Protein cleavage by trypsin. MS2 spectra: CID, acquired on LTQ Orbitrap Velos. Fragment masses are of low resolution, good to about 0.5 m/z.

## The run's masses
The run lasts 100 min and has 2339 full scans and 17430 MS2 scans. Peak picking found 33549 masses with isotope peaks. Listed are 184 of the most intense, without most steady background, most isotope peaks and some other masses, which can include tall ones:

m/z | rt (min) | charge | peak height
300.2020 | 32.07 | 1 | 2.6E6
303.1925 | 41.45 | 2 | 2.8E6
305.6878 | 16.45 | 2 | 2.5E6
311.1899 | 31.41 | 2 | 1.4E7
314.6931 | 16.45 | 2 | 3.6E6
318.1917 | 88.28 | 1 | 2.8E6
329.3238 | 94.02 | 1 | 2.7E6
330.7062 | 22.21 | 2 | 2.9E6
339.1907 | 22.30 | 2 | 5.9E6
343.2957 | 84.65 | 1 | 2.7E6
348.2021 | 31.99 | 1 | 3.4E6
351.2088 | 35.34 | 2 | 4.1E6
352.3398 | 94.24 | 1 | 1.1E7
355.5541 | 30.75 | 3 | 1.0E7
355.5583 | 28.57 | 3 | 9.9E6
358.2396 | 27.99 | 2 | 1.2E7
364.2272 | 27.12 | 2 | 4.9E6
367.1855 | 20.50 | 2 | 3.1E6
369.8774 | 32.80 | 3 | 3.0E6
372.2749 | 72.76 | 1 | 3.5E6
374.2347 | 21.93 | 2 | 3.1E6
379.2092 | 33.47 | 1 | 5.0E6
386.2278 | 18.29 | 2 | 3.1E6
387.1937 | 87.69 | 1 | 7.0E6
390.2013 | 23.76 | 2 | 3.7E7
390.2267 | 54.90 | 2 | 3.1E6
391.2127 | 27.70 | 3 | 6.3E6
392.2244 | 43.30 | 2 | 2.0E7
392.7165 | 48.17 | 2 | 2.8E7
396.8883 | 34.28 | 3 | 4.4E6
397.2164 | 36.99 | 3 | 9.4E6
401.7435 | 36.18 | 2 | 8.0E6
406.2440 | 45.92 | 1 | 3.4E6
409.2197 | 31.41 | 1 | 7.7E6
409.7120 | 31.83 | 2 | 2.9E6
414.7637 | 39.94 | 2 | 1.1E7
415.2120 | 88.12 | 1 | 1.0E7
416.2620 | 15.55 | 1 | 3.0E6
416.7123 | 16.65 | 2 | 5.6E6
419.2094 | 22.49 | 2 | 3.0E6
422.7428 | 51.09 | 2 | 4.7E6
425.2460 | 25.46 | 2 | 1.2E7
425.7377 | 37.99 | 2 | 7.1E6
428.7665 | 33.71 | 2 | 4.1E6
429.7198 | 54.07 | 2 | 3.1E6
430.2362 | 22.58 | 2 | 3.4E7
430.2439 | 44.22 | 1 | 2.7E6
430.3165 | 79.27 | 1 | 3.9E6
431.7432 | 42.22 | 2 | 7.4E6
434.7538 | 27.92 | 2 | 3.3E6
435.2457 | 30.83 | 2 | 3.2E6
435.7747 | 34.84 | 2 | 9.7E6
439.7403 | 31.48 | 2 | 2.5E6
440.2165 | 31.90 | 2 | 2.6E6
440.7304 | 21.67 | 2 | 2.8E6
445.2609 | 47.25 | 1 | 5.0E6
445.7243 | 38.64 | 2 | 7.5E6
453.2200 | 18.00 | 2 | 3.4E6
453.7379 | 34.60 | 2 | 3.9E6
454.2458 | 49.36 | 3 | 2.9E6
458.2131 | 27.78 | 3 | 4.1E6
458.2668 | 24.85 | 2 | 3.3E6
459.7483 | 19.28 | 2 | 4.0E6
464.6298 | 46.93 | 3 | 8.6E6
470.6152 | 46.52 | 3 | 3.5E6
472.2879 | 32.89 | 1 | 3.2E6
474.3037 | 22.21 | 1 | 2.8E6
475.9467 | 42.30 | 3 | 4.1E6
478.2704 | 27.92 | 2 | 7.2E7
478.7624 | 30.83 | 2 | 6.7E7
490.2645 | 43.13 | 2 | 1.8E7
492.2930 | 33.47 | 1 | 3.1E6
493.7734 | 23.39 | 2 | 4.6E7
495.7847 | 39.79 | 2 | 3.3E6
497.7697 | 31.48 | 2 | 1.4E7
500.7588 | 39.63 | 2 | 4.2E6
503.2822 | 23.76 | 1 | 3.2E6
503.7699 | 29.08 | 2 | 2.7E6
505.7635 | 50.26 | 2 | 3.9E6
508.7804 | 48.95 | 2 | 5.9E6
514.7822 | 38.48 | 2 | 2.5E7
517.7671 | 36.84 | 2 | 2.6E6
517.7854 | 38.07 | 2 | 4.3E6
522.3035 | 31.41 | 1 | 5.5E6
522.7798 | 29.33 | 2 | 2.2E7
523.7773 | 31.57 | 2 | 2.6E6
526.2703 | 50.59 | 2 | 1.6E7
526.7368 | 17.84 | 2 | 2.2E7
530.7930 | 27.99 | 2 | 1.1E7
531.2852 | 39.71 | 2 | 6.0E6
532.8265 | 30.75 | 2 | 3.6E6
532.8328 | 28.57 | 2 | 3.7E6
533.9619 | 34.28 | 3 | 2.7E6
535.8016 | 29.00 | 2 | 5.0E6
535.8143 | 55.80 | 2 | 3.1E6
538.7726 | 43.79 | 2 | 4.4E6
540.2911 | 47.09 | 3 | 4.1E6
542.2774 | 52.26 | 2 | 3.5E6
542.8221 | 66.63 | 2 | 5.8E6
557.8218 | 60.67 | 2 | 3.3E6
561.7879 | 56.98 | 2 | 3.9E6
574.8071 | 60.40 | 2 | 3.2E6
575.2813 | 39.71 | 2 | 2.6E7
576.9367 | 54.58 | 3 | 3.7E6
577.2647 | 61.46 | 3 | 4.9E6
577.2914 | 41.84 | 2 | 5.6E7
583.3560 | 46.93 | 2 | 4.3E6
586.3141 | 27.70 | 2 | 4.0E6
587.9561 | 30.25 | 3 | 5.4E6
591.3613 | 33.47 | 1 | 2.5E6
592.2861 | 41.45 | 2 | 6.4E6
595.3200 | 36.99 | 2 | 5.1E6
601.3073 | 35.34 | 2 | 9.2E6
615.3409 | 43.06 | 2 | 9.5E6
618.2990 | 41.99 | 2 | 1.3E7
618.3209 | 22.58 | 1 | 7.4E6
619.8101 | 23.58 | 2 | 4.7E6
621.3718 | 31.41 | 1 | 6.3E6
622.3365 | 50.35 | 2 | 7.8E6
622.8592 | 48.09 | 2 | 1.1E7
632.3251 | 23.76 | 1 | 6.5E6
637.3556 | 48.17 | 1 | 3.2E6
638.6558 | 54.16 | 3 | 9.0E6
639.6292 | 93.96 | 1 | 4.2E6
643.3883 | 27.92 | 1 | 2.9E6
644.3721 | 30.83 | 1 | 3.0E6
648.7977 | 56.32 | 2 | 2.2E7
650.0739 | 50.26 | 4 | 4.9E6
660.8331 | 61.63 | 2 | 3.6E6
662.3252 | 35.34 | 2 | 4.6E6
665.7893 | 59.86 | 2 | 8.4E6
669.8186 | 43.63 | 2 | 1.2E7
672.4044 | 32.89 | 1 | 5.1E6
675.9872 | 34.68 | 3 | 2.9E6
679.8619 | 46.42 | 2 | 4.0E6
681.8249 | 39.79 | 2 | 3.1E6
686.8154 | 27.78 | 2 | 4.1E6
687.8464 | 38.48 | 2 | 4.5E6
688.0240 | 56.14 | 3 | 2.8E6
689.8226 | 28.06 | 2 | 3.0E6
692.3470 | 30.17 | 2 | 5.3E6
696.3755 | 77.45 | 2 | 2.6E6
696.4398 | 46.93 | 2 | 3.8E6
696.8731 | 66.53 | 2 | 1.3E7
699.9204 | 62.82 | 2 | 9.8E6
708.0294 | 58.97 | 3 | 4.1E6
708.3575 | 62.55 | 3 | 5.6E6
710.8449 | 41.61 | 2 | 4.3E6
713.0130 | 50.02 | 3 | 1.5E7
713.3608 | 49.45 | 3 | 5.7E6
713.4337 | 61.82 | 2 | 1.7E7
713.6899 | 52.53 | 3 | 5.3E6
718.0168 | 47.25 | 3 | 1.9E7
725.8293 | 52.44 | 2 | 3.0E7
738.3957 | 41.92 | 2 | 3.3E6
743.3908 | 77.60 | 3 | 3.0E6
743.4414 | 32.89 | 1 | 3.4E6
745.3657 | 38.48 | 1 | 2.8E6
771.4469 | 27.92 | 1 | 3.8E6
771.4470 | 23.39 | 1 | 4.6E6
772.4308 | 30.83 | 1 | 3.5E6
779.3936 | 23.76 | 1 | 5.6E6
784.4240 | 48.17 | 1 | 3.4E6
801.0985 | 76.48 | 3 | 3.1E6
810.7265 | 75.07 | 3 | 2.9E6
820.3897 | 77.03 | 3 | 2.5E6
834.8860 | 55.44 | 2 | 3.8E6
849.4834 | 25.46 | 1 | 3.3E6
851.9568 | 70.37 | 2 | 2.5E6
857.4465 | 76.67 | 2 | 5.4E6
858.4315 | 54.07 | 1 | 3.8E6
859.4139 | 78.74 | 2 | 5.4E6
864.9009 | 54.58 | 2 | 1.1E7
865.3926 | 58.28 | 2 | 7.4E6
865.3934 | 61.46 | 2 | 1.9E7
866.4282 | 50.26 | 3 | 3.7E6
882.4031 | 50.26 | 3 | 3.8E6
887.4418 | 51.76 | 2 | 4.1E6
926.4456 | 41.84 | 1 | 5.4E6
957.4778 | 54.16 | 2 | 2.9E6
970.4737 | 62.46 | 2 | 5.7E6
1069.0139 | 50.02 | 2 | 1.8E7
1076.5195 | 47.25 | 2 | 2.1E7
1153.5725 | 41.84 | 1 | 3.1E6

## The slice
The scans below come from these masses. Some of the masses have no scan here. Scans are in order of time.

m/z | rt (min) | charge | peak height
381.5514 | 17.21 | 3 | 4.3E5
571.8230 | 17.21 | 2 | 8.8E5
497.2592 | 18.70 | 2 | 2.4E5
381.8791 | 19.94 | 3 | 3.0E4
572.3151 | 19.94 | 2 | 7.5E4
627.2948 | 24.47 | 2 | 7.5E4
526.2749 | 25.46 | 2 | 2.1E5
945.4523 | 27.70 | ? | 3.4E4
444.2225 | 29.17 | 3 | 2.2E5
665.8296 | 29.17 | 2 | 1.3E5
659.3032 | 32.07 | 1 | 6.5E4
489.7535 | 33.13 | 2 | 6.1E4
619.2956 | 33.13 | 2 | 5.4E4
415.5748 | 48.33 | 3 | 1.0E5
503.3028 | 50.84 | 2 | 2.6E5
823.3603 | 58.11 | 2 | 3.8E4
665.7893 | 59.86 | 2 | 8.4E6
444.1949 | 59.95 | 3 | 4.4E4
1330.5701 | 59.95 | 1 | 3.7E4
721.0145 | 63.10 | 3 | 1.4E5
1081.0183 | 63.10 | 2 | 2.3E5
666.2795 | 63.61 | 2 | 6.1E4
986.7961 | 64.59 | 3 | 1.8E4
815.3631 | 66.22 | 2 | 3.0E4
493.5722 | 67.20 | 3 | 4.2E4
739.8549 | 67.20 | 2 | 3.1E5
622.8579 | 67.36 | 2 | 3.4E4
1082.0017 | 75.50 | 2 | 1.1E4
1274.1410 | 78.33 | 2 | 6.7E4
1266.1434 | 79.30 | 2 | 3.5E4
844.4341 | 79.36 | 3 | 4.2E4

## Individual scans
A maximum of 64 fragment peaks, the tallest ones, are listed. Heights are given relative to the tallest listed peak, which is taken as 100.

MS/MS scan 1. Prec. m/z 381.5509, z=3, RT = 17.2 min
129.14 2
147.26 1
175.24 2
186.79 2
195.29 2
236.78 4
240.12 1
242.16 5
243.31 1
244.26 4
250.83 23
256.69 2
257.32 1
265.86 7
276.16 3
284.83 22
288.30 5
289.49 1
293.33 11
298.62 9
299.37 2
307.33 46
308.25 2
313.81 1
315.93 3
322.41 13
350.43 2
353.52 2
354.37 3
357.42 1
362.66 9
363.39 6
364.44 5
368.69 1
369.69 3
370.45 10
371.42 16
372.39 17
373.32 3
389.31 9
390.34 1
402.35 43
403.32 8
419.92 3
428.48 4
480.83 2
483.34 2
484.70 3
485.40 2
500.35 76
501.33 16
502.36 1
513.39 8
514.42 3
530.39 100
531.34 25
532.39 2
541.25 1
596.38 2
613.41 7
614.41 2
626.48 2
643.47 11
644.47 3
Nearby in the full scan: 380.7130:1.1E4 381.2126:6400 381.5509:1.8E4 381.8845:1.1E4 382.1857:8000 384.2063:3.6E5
Ion assignments:
175.24  y1 +R
288.30  y2 +L
402.35  y3 +N
530.39  y4 +Q
265.86  y4 2+
643.47  y5 +L
322.41  y5 2+
244.26  b2 +RS
372.39  b3 +Q
500.35  b4 +Q
250.83  b4 2+
613.41  b5 +L
307.33  b5 2+
371.42  b6 2+ +Q
428.48  b7 2+ +N
513.39  y4-NH3
373.32  b3 M+1
403.32  y3 M+1
501.33  b4 M+1
514.42  y4-NH3 M+1
531.34  y4 M+1
614.41  b5 M+1
644.47  y5 M+1
Peptide call: RSQQLQNLR - 0.99

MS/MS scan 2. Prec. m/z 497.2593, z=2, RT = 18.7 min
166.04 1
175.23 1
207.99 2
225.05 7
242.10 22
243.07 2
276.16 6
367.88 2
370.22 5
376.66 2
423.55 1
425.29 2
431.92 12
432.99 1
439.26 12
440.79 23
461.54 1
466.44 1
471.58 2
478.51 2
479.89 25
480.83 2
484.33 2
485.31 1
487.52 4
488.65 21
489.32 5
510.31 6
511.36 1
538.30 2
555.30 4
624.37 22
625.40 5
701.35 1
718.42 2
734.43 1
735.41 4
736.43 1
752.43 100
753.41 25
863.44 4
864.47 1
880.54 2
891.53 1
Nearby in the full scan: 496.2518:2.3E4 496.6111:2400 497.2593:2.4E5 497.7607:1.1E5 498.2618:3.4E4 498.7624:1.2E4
Ion assignments:
276.16  y2 +TR
439.26  y3 +Y
510.31  y4 +A
624.37  y5 +N
752.43  y6 +Q
440.79  y7 2+ +Q
242.10  b2 +IQ
370.22  b3 +Q
484.33  b4 +N
555.30  b5 +A
718.42  b6 +Y
735.41  y6-NH3
367.88  y6-H2O 2+
863.44  y7-NH3
431.92  y7-H2O 2+
225.05  b2-NH3
485.31  b4 M+1
511.36  y4 M+1
625.40  y5 M+1
736.43  y6-NH3 M+1
753.41  y6 M+1
864.47  y7-NH3 M+1
Peptide call: IQQNAYTR - 0.99

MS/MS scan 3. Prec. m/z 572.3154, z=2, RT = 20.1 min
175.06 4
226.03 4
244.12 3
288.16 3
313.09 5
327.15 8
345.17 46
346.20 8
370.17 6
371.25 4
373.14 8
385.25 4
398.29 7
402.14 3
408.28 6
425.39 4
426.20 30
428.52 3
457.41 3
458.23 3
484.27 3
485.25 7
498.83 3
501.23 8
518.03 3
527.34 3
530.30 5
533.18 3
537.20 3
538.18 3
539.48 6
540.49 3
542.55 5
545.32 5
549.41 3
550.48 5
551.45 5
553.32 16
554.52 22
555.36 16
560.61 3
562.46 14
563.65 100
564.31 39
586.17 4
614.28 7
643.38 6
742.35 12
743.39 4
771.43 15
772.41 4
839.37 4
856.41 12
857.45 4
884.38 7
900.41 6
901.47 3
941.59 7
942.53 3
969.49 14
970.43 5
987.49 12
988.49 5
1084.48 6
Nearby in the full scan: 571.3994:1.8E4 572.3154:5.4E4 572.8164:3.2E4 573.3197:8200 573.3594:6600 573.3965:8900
Against scan 1, this peptide measures about 0.99 Da heavier. Shared peaks include scan 1's b2, y1, y2, y3, y4 and y5.
Ion assignments:
175.06  y1 +R
288.16  y2 +L
402.14  y3 +N
530.30  y4 +Q
643.38  y5 +L
771.43  y6 +Q
900.41  y7 +Q[Deamidated]
987.49  y8 +S
244.12  b2 +RS
373.14  b3 +Q[Deamidated]
501.23  b4 +Q
614.28  b5 +L
742.35  b6 +Q
856.41  b7 +N
969.49  b8 +L
385.25  y3-NH3
226.03  b2-H2O
484.27  b4-NH3
839.37  b7-NH3
345.17  a3
563.65  p-H2O 2+
743.39  b6 M+1
772.41  y6 M+1
857.45  b7 M+1
901.47  y7 M+1
988.49  y8 M+1
Peptide call: RSQ[Deamidated]QLQNLR - 0.90 / RSQQ[Deamidated]LQNLR - 0.05
The peaks do not settle the modification site.

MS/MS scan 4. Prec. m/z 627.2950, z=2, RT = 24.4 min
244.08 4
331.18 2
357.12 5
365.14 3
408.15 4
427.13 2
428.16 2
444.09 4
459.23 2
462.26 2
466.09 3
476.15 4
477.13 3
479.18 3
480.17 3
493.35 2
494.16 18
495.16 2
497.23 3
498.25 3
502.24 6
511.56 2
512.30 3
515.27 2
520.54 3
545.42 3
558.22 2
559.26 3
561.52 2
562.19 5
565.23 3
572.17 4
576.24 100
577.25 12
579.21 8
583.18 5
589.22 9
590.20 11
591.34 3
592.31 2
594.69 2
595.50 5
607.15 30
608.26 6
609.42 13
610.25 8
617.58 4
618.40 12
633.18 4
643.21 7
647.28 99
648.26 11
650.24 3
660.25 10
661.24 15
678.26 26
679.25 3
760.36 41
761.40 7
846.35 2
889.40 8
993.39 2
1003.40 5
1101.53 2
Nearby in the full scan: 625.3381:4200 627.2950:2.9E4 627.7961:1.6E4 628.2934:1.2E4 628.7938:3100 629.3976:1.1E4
Ion assignments:
408.15  y3 +M[Oxidation]NK
479.18  y4 +A
576.24  y5 +P
647.28  y6 +A
760.36  y7 +I
889.40  y8 +E
1003.40  y9 +N
502.24  y9 2+
365.14  b3 +YSN
494.16  b4 +E
607.15  b5 +I
678.26  b6 +A
846.35  b8 +PA
993.39  b9 +M[Oxidation]
244.08  y2-NH3
462.26  y4-NH3
558.22  y5-H2O
559.26  y5-NH3
476.15  b4-H2O
589.22  b5-H2O
590.20  b5-NH3
660.25  b6-H2O
661.24  b6-NH3
466.09  a4
579.21  a5
650.24  a6
618.40  p-H2O 2+
495.16  b4 M+1
577.25  y5 M+1
591.34  b5-NH3 M+1
608.26  b5 M+1
648.26  y6 M+1
679.25  b6 M+1
761.40  y7 M+1
Peptide call: YSNEIAPAM[Oxidation]NK - 0.99

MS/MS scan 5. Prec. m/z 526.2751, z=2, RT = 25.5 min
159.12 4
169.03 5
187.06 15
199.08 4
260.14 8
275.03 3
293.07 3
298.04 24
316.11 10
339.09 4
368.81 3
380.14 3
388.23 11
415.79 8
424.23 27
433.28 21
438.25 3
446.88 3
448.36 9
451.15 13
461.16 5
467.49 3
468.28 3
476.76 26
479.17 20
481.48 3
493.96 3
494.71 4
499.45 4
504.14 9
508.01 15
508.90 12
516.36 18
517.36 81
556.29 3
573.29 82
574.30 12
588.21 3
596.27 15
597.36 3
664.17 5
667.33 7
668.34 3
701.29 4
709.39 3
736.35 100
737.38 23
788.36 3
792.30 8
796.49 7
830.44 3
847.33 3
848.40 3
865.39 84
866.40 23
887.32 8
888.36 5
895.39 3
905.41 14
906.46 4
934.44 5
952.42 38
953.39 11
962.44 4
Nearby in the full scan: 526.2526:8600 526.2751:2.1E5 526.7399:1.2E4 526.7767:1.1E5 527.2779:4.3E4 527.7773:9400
Ion assignments:
260.14  y2 +LK
388.23  y3 +Q
516.36  y4 +Q
573.29  y5 +G
736.35  y6 +Y
368.81  y6 2+
865.39  y7 +E
433.28  y7 2+
952.42  y8 +S
476.76  y8 2+
187.06  b2 +VS
316.11  b3 +E
479.17  b4 +Y
664.17  b6 +GQ
792.30  b7 +Q
905.41  b8 +L
556.29  y5-NH3
847.33  y7-H2O
848.40  y7-NH3
424.23  y7-H2O 2+
934.44  y8-H2O
169.03  b2-H2O
298.04  b3-H2O
461.16  b4-H2O
887.32  b8-H2O
159.12  a2
451.15  a4
517.36  p-H2O 2+
574.30  y5 M+1
737.38  y6 M+1
866.40  y7 M+1
906.46  b8 M+1
953.39  y8 M+1
Peptide call: VSEYGQQLK - 0.99

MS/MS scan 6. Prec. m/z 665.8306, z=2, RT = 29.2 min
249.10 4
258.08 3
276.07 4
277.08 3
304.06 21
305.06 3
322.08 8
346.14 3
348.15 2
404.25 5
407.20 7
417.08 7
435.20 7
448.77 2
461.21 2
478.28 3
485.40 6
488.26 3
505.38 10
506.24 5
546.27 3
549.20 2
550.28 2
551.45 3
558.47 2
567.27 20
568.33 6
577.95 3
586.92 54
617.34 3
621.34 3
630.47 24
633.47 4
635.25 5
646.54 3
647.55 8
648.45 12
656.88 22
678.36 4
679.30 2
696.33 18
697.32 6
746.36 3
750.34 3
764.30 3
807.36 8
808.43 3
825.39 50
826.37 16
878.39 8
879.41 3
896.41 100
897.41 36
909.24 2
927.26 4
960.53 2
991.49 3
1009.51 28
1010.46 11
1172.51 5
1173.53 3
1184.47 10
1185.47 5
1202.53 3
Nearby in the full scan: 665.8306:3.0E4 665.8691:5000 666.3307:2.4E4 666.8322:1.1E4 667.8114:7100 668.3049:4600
Ion assignments:
276.07  y2 +EK
404.25  y3 +K
567.27  y4 +Y
696.33  y5 +E
825.39  y6 +E
896.41  y7 +A
448.77  y7 2+
1009.51  y8 +L
505.38  y8 2+
1172.51  y9 +Y
586.92  y9 2+
630.47  y10 2+ +S
322.08  b3 +ASY
435.20  b4 +L
506.24  b5 +A
635.25  b6 +E
764.30  b7 +E
1184.47  b10 +YKE
258.08  y2-H2O
549.20  y4-H2O
550.28  y4-NH3
678.36  y5-H2O
807.36  y6-H2O
878.39  y7-H2O
991.49  y8-H2O
304.06  b3-H2O
488.26  b5-H2O
617.34  b6-H2O
746.36  b7-H2O
407.20  a4
478.28  a5
656.88  p-H2O 2+
568.33  y4 M+1
697.32  y5 M+1
826.37  y6 M+1
897.41  y7 M+1
1010.46  y8 M+1
1173.53  y9 M+1
1185.47  b10 M+1
Peptide call: ASYLAEEYKEK - 0.99

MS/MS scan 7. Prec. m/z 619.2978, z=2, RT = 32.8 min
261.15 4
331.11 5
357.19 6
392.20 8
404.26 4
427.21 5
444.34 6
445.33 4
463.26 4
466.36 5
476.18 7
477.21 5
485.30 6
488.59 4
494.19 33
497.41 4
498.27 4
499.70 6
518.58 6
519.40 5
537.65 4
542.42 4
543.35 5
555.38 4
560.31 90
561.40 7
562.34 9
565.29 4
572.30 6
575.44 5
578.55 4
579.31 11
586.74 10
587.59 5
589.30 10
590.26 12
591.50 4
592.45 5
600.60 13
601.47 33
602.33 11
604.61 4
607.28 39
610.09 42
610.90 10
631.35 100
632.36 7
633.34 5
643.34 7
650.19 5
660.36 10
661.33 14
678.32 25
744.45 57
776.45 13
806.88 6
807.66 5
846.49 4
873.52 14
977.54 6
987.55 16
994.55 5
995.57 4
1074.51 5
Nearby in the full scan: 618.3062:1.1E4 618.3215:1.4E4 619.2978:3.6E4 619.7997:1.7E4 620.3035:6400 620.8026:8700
Relative to scan 4, the neutral mass is about 15.99 Da lighter. Shared peaks include that scan's b4, b5, b6 and b8. Shifted by that mass: that scan's b9 to 977.54, y3 to 392.20, y4 to 463.26, y5 to 560.31, y6 to 631.35.
Ion assignments:
261.15  y2 +NK
392.20  y3 +M
463.26  y4 +A
560.31  y5 +P
631.35  y6 +A
744.45  y7 +I
873.52  y8 +E
987.55  y9 +N
494.19  b4
607.28  b5 +I
678.32  b6 +A
846.49  b8 +PA
977.54  b9 +M
543.35  y5-NH3
476.18  b4-H2O
589.30  b5-H2O
590.26  b5-NH3
660.36  b6-H2O
661.33  b6-NH3
579.31  a5
610.09  p-H2O 2+
561.40  y5 M+1
632.36  y6 M+1
Peptide call: YSNEIAPAMNK - 0.99

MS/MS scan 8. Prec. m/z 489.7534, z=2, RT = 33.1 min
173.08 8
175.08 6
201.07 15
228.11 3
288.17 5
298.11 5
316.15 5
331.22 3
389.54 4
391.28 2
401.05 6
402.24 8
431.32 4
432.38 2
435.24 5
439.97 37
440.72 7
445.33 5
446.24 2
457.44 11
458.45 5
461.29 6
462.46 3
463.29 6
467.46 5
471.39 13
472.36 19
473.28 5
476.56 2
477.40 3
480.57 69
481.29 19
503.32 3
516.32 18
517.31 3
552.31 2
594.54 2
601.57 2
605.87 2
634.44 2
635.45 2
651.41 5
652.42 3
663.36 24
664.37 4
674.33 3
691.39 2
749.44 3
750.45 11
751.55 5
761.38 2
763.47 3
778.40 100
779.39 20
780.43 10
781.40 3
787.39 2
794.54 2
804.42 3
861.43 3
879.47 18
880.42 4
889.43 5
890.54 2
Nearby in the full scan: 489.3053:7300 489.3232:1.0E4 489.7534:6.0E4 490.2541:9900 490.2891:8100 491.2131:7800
Ion assignments:
175.08  y1 +R
402.24  y3 +NI
516.32  y4 +N
663.36  y5 +F
778.40  y6 +D
879.47  y7 +T
439.97  y7 2+
201.07  b2 +VT
316.15  b3 +D
463.29  b4 +F
691.39  b6 +NN
804.42  b7 +I
761.38  y6-NH3
861.43  y7-H2O
298.11  b3-H2O
674.33  b6-NH3
787.39  b7-NH3
173.08  a2
435.24  a4
480.57  p-H2O 2+
517.31  y4 M+1
664.37  y5 M+1
779.39  y6 M+1
880.42  y7 M+1
Peptide call: VTDFNNIR - 0.98

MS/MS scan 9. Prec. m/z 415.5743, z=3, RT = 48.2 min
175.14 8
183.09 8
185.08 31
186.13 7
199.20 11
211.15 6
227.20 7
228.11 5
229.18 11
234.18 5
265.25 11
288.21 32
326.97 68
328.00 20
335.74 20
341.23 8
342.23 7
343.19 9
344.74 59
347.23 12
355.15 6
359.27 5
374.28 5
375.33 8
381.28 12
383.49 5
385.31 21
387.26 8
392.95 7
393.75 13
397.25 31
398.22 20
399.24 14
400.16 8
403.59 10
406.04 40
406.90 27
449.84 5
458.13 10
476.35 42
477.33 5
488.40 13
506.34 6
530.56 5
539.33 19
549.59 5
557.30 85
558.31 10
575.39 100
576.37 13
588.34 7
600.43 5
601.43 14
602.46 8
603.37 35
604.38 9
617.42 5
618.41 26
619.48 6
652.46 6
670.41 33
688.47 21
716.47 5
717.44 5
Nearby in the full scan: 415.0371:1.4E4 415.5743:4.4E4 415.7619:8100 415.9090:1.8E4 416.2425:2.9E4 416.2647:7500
Ion assignments:
234.18  y2 +SK
347.23  y3 +I
476.35  y4 +E
575.39  y5 +V
288.21  y5 2+
688.47  y6 +I
344.74  y6 2+
557.30  b5
670.41  b6 +I
449.84  b8 2+ +VE
506.34  b9 2+ +I
539.33  b5-H2O
326.97  b6-H2O 2+
343.19  a3
335.74  b6 2+ or y6-H2O 2+
385.31  b7 2+ or y7-H2O 2+
477.33  y4 M+1
558.31  b5 M+1
576.37  y5 M+1
Peptide call: LQESVIVEISK - 0.99

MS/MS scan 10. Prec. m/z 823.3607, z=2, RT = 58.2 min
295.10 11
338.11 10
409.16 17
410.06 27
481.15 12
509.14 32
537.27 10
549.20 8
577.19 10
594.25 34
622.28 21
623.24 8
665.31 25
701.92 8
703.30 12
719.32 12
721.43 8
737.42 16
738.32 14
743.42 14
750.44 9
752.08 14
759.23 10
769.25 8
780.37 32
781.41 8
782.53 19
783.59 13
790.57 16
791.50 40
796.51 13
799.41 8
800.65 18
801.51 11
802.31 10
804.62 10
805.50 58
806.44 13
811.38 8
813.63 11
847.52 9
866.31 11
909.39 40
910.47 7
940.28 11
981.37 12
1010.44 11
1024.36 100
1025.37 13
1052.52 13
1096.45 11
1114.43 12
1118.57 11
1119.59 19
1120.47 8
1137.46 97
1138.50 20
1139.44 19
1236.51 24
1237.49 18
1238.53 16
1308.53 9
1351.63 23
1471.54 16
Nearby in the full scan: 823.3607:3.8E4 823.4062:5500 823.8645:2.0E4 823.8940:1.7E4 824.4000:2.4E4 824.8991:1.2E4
Ion assignments:
338.11  y2 +YR
409.16  y3 +A
537.27  y4 +Q
594.25  y5 +G
665.31  y6 +A
780.37  y7 +D
909.39  y8 +E
1024.36  y9 +D
1137.46  y10 +L
1236.51  y11 +V
1351.63  y12 +D
295.10  b2 +M[Oxidation]F
410.06  b3 +D
509.14  b4 +V
622.28  b5 +L
866.31  b7 +DE
981.37  b8 +D
1052.52  b9 +A
1308.53  b12 +GQA
1471.54  b13 +Y
577.19  y5-NH3
719.32  b6-H2O
481.15  a4
623.24  b5 M+1
781.41  y7 M+1
910.47  y8 M+1
1025.37  y9 M+1
1138.50  y10 M+1
Peptide call: M[Oxidation]FDVLDEDAGQAYR - 0.99

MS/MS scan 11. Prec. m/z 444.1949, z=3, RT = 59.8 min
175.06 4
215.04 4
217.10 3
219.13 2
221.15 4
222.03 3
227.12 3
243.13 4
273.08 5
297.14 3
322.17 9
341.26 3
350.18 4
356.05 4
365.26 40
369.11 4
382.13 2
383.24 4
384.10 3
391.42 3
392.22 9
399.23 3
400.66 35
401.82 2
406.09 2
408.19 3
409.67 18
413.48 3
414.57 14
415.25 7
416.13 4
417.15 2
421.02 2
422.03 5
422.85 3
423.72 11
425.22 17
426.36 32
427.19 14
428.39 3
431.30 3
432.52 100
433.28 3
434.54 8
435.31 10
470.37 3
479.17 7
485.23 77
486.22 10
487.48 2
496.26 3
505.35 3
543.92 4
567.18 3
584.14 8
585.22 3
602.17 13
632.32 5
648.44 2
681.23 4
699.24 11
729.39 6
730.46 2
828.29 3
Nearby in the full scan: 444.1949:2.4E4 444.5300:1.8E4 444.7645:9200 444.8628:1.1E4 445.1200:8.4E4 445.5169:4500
Ion assignments:
175.06  y1 +R
322.17  y2 +F
485.23  y3 +Y
632.32  y4 +F
729.39  y5 +P
365.26  y5 2+
602.17  b5
699.24  b6 +P
423.72  b7 2+ +F
584.14  b5-H2O
681.23  b6-H2O
828.29  b7-H2O
414.57  b7-H2O 2+
217.10  a2
486.22  y3 M+1
585.22  b5-H2O M+1
730.46  y5 M+1
Peptide call: EDENNPFYFR - 0.99

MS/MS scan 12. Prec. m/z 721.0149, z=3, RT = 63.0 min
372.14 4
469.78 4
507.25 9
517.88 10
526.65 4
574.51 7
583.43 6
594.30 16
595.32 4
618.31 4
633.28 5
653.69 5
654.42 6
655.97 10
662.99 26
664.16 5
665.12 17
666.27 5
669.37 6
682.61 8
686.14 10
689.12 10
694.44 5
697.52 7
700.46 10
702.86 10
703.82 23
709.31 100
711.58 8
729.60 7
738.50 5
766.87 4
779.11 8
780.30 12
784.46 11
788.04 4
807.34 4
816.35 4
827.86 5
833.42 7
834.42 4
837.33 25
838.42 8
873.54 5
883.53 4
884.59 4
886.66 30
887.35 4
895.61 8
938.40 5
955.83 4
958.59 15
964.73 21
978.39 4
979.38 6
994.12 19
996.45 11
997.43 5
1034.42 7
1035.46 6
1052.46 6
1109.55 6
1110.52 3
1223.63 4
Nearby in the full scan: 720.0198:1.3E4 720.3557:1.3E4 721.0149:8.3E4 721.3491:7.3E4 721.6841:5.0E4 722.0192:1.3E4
Ion assignments:
507.25  y4
594.30  y5 +S
780.30  y7 +DA
837.33  y8 +G
938.40  y9 +T
1052.46  y10 +N
526.65  y10 2+
583.43  y11 2+ +L
738.50  y13 2+ +FY
788.04  y14 2+ +V
895.61  y16 2+ +SQ
372.14  b4
833.42  b8
996.45  b9 +Y
1109.55  b10 +L
1223.63  b11 +N
662.99  b12 2+ +T
784.46  b15 2+ +GDA
827.86  b16 2+ +S
958.59  b18 2+ +NF
994.12  b19 2+ +A
1034.42  y10-H2O
517.88  y10-H2O 2+
655.97  y12-H2O 2+
886.66  y16-H2O 2+
669.37  b7-NH3
816.35  b8-NH3
978.39  b9-H2O
979.38  b9-NH3
665.12  y12 2+ or y6
595.32  y5 M+1
834.42  b8 M+1
838.42  y8 M+1
997.43  b9 M+1
1035.46  y10-H2O M+1
1110.52  b10 M+1
Peptide call: TNGVSQVFYLNTGDASNFAR - 0.99

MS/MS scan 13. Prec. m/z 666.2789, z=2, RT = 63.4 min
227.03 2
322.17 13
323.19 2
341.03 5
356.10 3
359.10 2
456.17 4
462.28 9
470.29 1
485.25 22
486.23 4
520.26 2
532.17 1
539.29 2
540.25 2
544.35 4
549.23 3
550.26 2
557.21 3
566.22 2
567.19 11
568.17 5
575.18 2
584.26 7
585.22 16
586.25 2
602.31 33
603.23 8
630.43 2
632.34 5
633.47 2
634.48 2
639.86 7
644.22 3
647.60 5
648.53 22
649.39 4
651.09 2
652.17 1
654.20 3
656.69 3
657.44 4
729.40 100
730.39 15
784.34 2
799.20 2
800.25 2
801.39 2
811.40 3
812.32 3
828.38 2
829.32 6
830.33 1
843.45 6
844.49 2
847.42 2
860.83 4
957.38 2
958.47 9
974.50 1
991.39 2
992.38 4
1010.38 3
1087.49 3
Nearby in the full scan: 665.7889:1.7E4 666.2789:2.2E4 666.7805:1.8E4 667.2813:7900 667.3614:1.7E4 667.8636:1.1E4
Compared with scan 11, this peptide measures about 0.98 Da heavier. Shared peaks include scan 11's y2, y3, y4 and y5.
Ion assignments:
322.17  y2 +FR
485.25  y3 +Y
632.34  y4 +F
729.40  y5 +P
958.47  y7 +NN[Deamidated]
1087.49  y8 +E
544.35  y8 2+
603.23  b5
847.42  b7 +PF
1010.38  b8 +Y
356.10  b3-H2O
585.22  b5-H2O
829.32  b7-H2O
992.38  b8-H2O
657.44  p-H2O 2+
486.23  y3 M+1
633.47  y4 M+1
730.39  y5 M+1
Peptide call: EDENN[Deamidated]PFYFR - 0.70 / EDEN[Deamidated]NPFYFR - 0.25
The peaks do not settle the modification site.

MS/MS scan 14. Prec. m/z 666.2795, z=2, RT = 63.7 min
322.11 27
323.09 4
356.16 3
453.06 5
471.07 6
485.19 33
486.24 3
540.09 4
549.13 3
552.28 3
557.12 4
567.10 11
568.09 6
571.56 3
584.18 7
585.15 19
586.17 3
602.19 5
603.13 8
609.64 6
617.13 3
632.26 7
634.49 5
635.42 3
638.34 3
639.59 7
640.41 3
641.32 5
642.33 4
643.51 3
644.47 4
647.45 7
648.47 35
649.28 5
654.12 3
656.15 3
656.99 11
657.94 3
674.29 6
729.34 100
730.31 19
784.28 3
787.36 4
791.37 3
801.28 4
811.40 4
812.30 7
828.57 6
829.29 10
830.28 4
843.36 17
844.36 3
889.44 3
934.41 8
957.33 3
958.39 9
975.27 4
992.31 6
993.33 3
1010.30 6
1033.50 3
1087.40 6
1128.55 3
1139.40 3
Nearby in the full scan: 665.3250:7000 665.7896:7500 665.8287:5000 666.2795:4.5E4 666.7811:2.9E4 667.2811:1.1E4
Against scan 11, this peptide measures about 0.98 Da heavier. Recurring here: scan 11's y2, y3, y4 and y5.
Ion assignments:
322.11  y2 +FR
485.19  y3 +Y
632.26  y4 +F
729.34  y5 +P
843.36  y6 +N
958.39  y7 +N[Deamidated]
1087.40  y8 +E
603.13  b5
1010.30  b8 +PFY
356.16  b3-H2O
471.07  b4-H2O
585.15  b5-H2O
829.29  b7-H2O
992.31  b8-H2O
1139.40  b9-H2O
656.99  p-H2O 2+
486.24  y3 M+1
730.31  y5 M+1
844.36  y6 M+1
Peptide call: EDEN[Deamidated]NPFYFR - 0.80 / EDENN[Deamidated]PFYFR - 0.15
The peaks do not settle the modification site.

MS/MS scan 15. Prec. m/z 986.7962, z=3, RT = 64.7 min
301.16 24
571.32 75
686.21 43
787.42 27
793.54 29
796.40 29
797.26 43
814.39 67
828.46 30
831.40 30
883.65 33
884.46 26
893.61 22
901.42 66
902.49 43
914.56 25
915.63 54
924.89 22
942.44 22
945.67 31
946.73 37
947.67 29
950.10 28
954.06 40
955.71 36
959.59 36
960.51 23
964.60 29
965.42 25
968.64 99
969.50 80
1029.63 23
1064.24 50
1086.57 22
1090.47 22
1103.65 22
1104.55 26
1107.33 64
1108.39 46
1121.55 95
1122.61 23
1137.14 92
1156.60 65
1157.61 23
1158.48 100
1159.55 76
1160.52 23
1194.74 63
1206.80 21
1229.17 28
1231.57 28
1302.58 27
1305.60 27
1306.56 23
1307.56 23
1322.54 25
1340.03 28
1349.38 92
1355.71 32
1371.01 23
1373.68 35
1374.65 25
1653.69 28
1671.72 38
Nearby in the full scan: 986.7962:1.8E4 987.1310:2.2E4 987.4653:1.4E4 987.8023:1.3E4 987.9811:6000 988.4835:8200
Ion assignments:
571.32  y5
686.21  y6 +D
787.42  y7 +T
901.42  y8 +N
1121.55  y10 +GY
1355.71  y12 +SF
814.39  b8
1231.57  b12
1302.58  b13 +A
1373.68  b14 +A
1029.63  b20 2+
1086.57  b21 2+ +N
1137.14  b22 2+ +T
1194.74  b23 2+ +D
1349.38  b26 2+ +PIV
1104.55  y10-NH3
796.40  b8-H2O
1340.03  b26-H2O 2+
793.54  y14 2+ or b16-H2O 2+
902.49  y8 M+1
1122.61  y10 M+1
1374.65  b14 M+1
Peptide call: VTAEEVNAAM[Oxidation]QAAATESFGYNTDPIVSR - 0.90

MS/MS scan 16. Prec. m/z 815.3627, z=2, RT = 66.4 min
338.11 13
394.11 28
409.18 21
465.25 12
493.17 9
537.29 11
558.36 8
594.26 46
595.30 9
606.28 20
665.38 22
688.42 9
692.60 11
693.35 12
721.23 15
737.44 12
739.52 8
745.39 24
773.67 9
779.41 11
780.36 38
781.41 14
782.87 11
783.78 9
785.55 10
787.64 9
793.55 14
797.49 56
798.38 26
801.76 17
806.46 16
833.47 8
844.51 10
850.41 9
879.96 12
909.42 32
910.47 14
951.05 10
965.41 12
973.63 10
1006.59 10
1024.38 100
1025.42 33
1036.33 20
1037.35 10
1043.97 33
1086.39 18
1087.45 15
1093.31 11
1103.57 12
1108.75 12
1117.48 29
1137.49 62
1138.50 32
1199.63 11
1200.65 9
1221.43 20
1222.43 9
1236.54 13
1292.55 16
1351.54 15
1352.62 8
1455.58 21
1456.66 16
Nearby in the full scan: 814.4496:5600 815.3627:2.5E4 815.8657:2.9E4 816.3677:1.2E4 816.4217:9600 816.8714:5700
Relative to scan 10, this peptide measures about 16.00 Da lighter. The peaks in common include that scan's y5, y6, y7, y8, y9, y10, y11 and y12. Moved by the same mass: scan 10's b3 to 394.11, b4 to 493.17, b5 to 606.28, b7 to 850.41, b8 to 965.41.
Ion assignments:
338.11  y2 +YR
409.18  y3 +A
537.29  y4 +Q
594.26  y5 +G
665.38  y6 +A
780.36  y7 +D
909.42  y8 +E
1024.38  y9 +D
1137.49  y10 +L
1236.54  y11 +V
1351.54  y12 +D
394.11  b3 +MFD
493.17  b4 +V
606.28  b5 +L
721.23  b6 +D
850.41  b7 +E
965.41  b8 +D
1036.33  b9 +A
1093.31  b10 +G
1221.43  b11 +Q
1292.55  b12 +A
1455.58  b13 +Y
465.25  a4
693.35  a6
806.46  p-H2O 2+
595.30  y5 M+1
781.41  y7 M+1
910.47  y8 M+1
1025.42  y9 M+1
1037.35  b9 M+1
1138.50  y10 M+1
1222.43  b11 M+1
1352.62  y12 M+1
1456.66  b13 M+1
Peptide call: MFDVLDEDAGQAYR - 0.99

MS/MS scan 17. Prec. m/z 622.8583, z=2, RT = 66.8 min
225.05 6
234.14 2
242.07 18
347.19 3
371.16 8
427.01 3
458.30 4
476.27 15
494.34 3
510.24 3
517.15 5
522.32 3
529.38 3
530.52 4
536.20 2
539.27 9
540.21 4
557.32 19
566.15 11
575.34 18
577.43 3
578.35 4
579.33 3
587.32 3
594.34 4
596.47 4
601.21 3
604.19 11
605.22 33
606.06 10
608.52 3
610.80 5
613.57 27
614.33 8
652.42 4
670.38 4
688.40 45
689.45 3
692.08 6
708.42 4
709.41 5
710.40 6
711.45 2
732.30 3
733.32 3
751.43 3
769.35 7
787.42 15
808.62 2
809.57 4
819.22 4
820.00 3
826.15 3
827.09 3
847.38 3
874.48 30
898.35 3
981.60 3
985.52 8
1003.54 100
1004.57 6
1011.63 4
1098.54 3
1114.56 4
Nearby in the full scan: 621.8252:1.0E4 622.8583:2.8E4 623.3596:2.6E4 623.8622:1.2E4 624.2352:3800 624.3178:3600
Same neutral mass as scan 9, in a different charge state, but 19 min later. Recurring here: scan 9's y2, y3, y4, y5 and y6.
Ion assignments:
234.14  y2 +SK
347.19  y3 +I
476.27  y4 +E
575.34  y5 +V
688.40  y6 +I
787.42  y7 +V
874.48  y8 +S
1003.54  y9 +E
566.15  y10 2+ +Q
242.07  b2 +LQ
371.16  b3 +E
769.35  b7
1011.63  b9 +EI
1098.54  b10 +S
985.52  y9-H2O
1114.56  y10-NH3
225.05  b2-NH3
539.27  b5-H2O
652.42  b6-H2O
751.43  b7-H2O
557.32  b5 or y5-H2O
613.57  p-H2O 2+
689.45  y6 M+1
1004.57  y9 M+1
Peptide call: LQESVIVEISK - 0.99

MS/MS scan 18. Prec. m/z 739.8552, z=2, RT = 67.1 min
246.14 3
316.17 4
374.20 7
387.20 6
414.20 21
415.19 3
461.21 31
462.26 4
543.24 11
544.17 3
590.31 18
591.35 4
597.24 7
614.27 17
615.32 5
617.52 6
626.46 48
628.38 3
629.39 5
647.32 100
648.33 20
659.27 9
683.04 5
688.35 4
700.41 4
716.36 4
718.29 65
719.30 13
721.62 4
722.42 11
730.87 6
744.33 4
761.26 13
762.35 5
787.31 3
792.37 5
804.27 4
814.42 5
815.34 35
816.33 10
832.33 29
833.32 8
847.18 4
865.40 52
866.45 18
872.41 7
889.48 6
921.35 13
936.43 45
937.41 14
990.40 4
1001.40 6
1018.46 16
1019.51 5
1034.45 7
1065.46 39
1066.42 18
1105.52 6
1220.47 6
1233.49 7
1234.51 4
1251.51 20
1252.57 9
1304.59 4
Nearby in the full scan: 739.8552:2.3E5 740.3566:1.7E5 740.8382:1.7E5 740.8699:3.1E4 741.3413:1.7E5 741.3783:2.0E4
Ion assignments:
246.14  y2 +AR
374.20  y3 +Q
461.21  y4 +S
590.31  y5 +E
647.32  y6 +G
718.29  y7 +A
865.40  y8 +F
936.43  y9 +A
1065.46  y10 +E
1251.51  y11 +W
626.46  y11 2+
414.20  b3 +NLW
543.24  b4 +E
614.27  b5 +A
761.26  b6 +F
832.33  b7 +A
889.48  b8 +G
1018.46  b9 +E
1105.52  b10 +S
1233.49  b11 +Q
1304.59  b12 +A
629.39  y6-H2O
700.41  y7-H2O
597.24  b5-NH3
744.33  b6-NH3
814.42  b7-H2O
815.34  b7-NH3
872.41  b8-NH3
1001.40  b9-NH3
990.40  a9
730.87  p-H2O 2+
415.19  b3 M+1
462.26  y4 M+1
544.17  b4 M+1
591.35  y5 M+1
615.32  b5 M+1
648.33  y6 M+1
719.30  y7 M+1
762.35  b6 M+1
816.33  b7-NH3 M+1
833.32  b7 M+1
866.45  y8 M+1
937.41  y9 M+1
1019.51  b9 M+1
1066.42  y10 M+1
1252.57  y11 M+1
Peptide call: NLWEAFAGESQAR - 0.99

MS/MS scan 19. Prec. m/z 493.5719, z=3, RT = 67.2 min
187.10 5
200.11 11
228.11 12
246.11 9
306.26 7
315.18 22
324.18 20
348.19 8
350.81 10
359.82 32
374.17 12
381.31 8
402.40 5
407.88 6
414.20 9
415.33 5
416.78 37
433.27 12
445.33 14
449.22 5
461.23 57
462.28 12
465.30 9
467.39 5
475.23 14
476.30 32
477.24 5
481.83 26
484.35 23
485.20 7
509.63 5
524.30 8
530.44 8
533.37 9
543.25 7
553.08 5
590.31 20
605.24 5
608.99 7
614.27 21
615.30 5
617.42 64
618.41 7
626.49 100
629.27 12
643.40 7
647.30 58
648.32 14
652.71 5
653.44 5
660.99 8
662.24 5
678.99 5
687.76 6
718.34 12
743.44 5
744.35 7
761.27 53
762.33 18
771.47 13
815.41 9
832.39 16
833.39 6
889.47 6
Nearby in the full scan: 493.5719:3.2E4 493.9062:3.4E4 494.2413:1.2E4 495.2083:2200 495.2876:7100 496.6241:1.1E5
The same neutral mass as scan 18, in a different charge state and at about the same time. The peaks in common include scan 18's b8, y2, y3, y4, y5, y6, y7 and y11 2+.
Ion assignments:
246.11  y2 +AR
374.17  y3 +Q
461.23  y4 +S
590.31  y5 +E
647.30  y6 +G
324.18  y6 2+
718.34  y7 +A
359.82  y7 2+
433.27  y8 2+ +F
533.37  y10 2+ +EA
626.49  y11 2+ +W
228.11  b2 +NL
414.20  b3 +W
543.25  b4 +E
614.27  b5 +A
761.27  b6 +F
381.31  b6 2+
832.39  b7 +A
416.78  b7 2+
889.47  b8 +G
445.33  b8 2+
617.42  b11 2+ +ESQ
629.27  y6-H2O
315.18  y6-H2O 2+
350.81  y7-H2O 2+
524.30  y10-H2O 2+
744.35  b6-NH3
200.11  a2
462.28  y4 M+1
615.30  b5 M+1
648.32  y6 M+1
762.33  b6 M+1
833.39  b7 M+1
Peptide call: NLWEAFAGESQAR - 0.99

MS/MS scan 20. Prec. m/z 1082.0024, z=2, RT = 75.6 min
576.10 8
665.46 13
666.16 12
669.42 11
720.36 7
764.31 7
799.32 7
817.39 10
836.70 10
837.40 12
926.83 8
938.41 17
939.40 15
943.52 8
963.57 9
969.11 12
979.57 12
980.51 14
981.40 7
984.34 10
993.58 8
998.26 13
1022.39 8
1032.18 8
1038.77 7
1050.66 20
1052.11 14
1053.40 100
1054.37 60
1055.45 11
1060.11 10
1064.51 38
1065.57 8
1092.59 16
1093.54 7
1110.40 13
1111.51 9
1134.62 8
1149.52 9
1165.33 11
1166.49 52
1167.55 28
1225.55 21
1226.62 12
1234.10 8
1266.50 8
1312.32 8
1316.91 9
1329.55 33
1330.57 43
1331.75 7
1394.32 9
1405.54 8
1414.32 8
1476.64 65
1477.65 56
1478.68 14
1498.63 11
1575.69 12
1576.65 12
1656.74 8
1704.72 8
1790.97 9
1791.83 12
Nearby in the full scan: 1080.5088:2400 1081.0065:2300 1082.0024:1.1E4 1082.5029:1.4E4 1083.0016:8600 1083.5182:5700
Ion assignments:
837.40  y8
938.41  y9 +T
1053.40  y10 +N[Deamidated]
1166.49  y11 +L
1329.55  y12 +Y
1476.64  y13 +F
1575.69  y14 +V
1110.40  b10
1225.55  b11 +N[Deamidated]
1498.63  b14 +TGD
1656.74  b16 +AS
576.10  y5-H2O
1149.52  y11-NH3
669.42  b7-H2O
817.39  b8-NH3
980.51  b9-NH3
1092.59  b10-H2O
665.46  y12 2+ or y6
981.40  b9-NH3 M+1
1054.37  y10 M+1
1111.51  b10 M+1
1167.55  y11 M+1
1226.62  b11 M+1
1477.65  y13 M+1
1576.65  y14 M+1
Peptide call: TN[Deamidated]GVSQVFYLN[Deamidated]TGDASNFAR - 0.55 / TNGVSQ[Deamidated]VFYLN[Deamidated]TGDASNFAR - 0.30 / none of these - 0.15
The peaks do not settle the modification site.

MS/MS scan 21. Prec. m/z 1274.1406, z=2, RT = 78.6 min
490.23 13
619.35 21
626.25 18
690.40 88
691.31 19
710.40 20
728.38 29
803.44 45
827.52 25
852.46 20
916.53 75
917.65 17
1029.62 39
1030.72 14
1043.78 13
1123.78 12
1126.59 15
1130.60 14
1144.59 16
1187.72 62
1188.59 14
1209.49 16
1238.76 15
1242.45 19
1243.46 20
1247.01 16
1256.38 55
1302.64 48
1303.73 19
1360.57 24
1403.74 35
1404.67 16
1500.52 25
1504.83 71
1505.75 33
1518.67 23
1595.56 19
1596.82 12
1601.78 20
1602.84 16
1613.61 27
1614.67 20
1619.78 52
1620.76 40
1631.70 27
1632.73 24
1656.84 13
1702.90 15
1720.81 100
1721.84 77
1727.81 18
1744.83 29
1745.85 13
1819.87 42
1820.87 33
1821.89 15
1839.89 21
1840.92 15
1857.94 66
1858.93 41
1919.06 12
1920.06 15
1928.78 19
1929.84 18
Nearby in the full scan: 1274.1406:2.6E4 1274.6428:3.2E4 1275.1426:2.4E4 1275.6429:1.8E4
Ion assignments:
490.23  y4
619.35  y5 +E
690.40  y6 +A
803.44  y7 +L
916.53  y8 +L
1029.62  y9 +I
1130.60  y10 +T
1187.72  y11 +G
1302.64  y12 +D
1403.74  y13 +T
1504.83  y14 +T
1619.78  y15 +D
1720.81  y16 +T
1819.87  y17 +V
1919.06  y18 +V
1123.78  y21 2+ +VVE
728.38  b7
827.52  b8 +V
1144.59  b11 +TDT
1360.57  b13 +TD
1518.67  b15 +GT
1631.70  b16 +I
1744.83  b17 +L
1857.94  b18 +L
1601.78  y15-H2O
1702.90  y16-H2O
710.40  b7-H2O
1126.59  b11-H2O
1839.89  b18-H2O
691.31  y6 M+1
917.65  y8 M+1
1030.72  y9 M+1
1188.59  y11 M+1
1303.73  y12 M+1
1404.67  y13 M+1
1505.75  y14 M+1
1620.76  y15 M+1
1632.73  b16 M+1
1721.84  y16 M+1
1745.85  b17 M+1
1820.87  y17 M+1
1840.92  b18-H2O M+1
1858.93  b18 M+1
1920.06  y18 M+1
Peptide call: EGDVVEVVTDTTDGTILLAEM[Oxidation]PVK - 0.99

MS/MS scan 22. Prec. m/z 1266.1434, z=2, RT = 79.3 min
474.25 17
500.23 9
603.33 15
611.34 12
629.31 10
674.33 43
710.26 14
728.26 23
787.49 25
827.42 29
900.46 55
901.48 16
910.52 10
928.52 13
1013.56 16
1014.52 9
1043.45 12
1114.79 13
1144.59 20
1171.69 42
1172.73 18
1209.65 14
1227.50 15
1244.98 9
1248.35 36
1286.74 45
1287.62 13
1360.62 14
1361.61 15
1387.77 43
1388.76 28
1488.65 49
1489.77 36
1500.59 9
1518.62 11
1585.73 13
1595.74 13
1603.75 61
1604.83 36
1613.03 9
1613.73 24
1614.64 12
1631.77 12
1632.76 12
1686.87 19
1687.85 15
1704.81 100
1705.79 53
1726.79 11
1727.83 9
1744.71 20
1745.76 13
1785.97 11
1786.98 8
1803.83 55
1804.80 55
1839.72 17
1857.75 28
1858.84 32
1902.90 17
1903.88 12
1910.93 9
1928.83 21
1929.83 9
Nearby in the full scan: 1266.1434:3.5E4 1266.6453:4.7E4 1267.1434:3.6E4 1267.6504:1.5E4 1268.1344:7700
Compared with scan 21, this peptide measures about 15.99 Da lighter. Recurring here: that scan's b7, b8, b11, b13, b15, b16, b17 and b18. Moved by the same mass: that scan's y4 to 474.25, y5 to 603.33, y6 to 674.33, y7 to 787.49, y8 to 900.46.
Ion assignments:
474.25  y4
603.33  y5 +E
674.33  y6 +A
787.49  y7 +L
900.46  y8 +L
1013.56  y9 +I
1114.79  y10 +T
1171.69  y11 +G
1286.74  y12 +D
1387.77  y13 +T
1488.65  y14 +T
1603.75  y15 +D
1704.81  y16 +T
1803.83  y17 +V
1902.90  y18 +V
500.23  b5
629.31  b6 +E
728.26  b7 +V
827.42  b8 +V
928.52  b9 +T
1043.45  b10 +D
1144.59  b11 +T
1360.62  b13 +TD
1518.62  b15 +GT
1631.77  b16 +I
1744.71  b17 +L
1857.75  b18 +L
1928.83  b19 +A
1585.73  y15-H2O
1686.87  y16-H2O
1785.97  y17-H2O
611.34  b6-H2O
710.26  b7-H2O
910.52  b9-H2O
1227.50  b12-H2O
1500.59  b15-H2O
1613.73  b16-H2O
1726.79  b17-H2O
1839.72  b18-H2O
1910.93  b19-H2O
901.48  y8 M+1
1014.52  y9 M+1
1172.73  y11 M+1
1287.62  y12 M+1
1361.61  b13 M+1
1388.76  y13 M+1
1489.77  y14 M+1
1604.83  y15 M+1
1614.64  b16-H2O M+1
1632.76  b16 M+1
1687.85  y16-H2O M+1
1705.79  y16 M+1
1727.83  b17-H2O M+1
1745.76  b17 M+1
1786.98  y17-H2O M+1
1804.80  y17 M+1
1858.84  b18 M+1
1903.88  y18 M+1
1929.83  b19 M+1
Peptide call: EGDVVEVVTDTTDGTILLAEMPVK - 0.99

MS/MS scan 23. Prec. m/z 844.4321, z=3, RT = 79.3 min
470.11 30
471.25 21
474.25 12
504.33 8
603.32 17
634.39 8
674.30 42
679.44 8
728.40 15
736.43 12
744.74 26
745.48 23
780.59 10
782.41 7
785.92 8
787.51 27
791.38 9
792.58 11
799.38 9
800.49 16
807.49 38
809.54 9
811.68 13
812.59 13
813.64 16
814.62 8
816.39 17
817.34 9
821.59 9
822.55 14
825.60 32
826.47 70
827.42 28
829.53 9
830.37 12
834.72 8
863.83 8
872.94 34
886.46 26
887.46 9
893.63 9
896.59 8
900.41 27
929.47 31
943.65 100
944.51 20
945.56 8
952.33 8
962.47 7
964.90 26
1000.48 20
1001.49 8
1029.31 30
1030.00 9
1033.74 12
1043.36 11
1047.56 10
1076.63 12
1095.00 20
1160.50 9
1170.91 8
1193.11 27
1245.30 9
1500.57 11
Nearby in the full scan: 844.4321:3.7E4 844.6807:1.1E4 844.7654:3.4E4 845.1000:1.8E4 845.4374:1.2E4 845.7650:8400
The same neutral mass as scan 22, in a different charge state and at about the same time. Shared peaks include scan 22's b7, b10, y4, y5, y6, y7 and y8.
Ion assignments:
474.25  y4
603.32  y5 +E
674.30  y6 +A
787.51  y7 +L
900.41  y8 +L
952.33  y18 2+
728.40  b7
1043.36  b10 +VTD
816.39  b16 2+
872.94  b17 2+ +L
929.47  b18 2+ +L
964.90  b19 2+ +A
1030.00  b20 2+ +E
1095.00  b21 2+ +M
893.63  y17-H2O 2+
807.49  b16-H2O 2+
799.38  a8
Peptide call: EGDVVEVVTDTTDGTILLAEMPVK - 0.90

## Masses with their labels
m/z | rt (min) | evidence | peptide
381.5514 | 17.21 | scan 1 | RSQQLQNLR
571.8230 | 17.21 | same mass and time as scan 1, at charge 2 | RSQQLQNLR
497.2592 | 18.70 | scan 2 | IQQNAYTR
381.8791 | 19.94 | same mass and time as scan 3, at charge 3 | RSQ[Deamidated]QLQNLR (site uncertain)
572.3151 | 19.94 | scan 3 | RSQ[Deamidated]QLQNLR (site uncertain)
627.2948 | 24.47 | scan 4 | YSNEIAPAM[Oxidation]NK
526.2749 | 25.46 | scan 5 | VSEYGQQLK
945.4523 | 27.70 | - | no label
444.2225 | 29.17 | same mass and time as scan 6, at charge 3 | ASYLAEEYKEK
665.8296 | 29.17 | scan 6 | ASYLAEEYKEK
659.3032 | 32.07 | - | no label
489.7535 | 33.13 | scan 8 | VTDFNNIR
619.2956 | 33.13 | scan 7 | YSNEIAPAMNK
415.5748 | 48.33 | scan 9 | LQESVIVEISK
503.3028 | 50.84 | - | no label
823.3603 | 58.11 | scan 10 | M[Oxidation]FDVLDEDAGQAYR
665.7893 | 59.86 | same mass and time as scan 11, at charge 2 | EDENNPFYFR
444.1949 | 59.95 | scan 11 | EDENNPFYFR
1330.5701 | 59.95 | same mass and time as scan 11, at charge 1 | EDENNPFYFR
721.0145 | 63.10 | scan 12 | TNGVSQVFYLNTGDASNFAR
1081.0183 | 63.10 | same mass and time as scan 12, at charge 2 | TNGVSQVFYLNTGDASNFAR
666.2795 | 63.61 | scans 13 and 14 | EDEN[Deamidated]NPFYFR (site uncertain)
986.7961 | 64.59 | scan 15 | VTAEEVNAAM[Oxidation]QAAATESFGYNTDPIVSR
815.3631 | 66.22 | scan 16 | MFDVLDEDAGQAYR
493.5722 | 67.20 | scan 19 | NLWEAFAGESQAR
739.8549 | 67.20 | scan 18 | NLWEAFAGESQAR
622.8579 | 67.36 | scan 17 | LQESVIVEISK
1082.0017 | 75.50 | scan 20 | TN[Deamidated]GVSQVFYLN[Deamidated]TGDASNFAR (site uncertain)
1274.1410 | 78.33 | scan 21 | EGDVVEVVTDTTDGTILLAEM[Oxidation]PVK
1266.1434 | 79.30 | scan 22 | EGDVVEVVTDTTDGTILLAEMPVK
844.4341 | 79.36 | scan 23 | EGDVVEVVTDTTDGTILLAEMPVK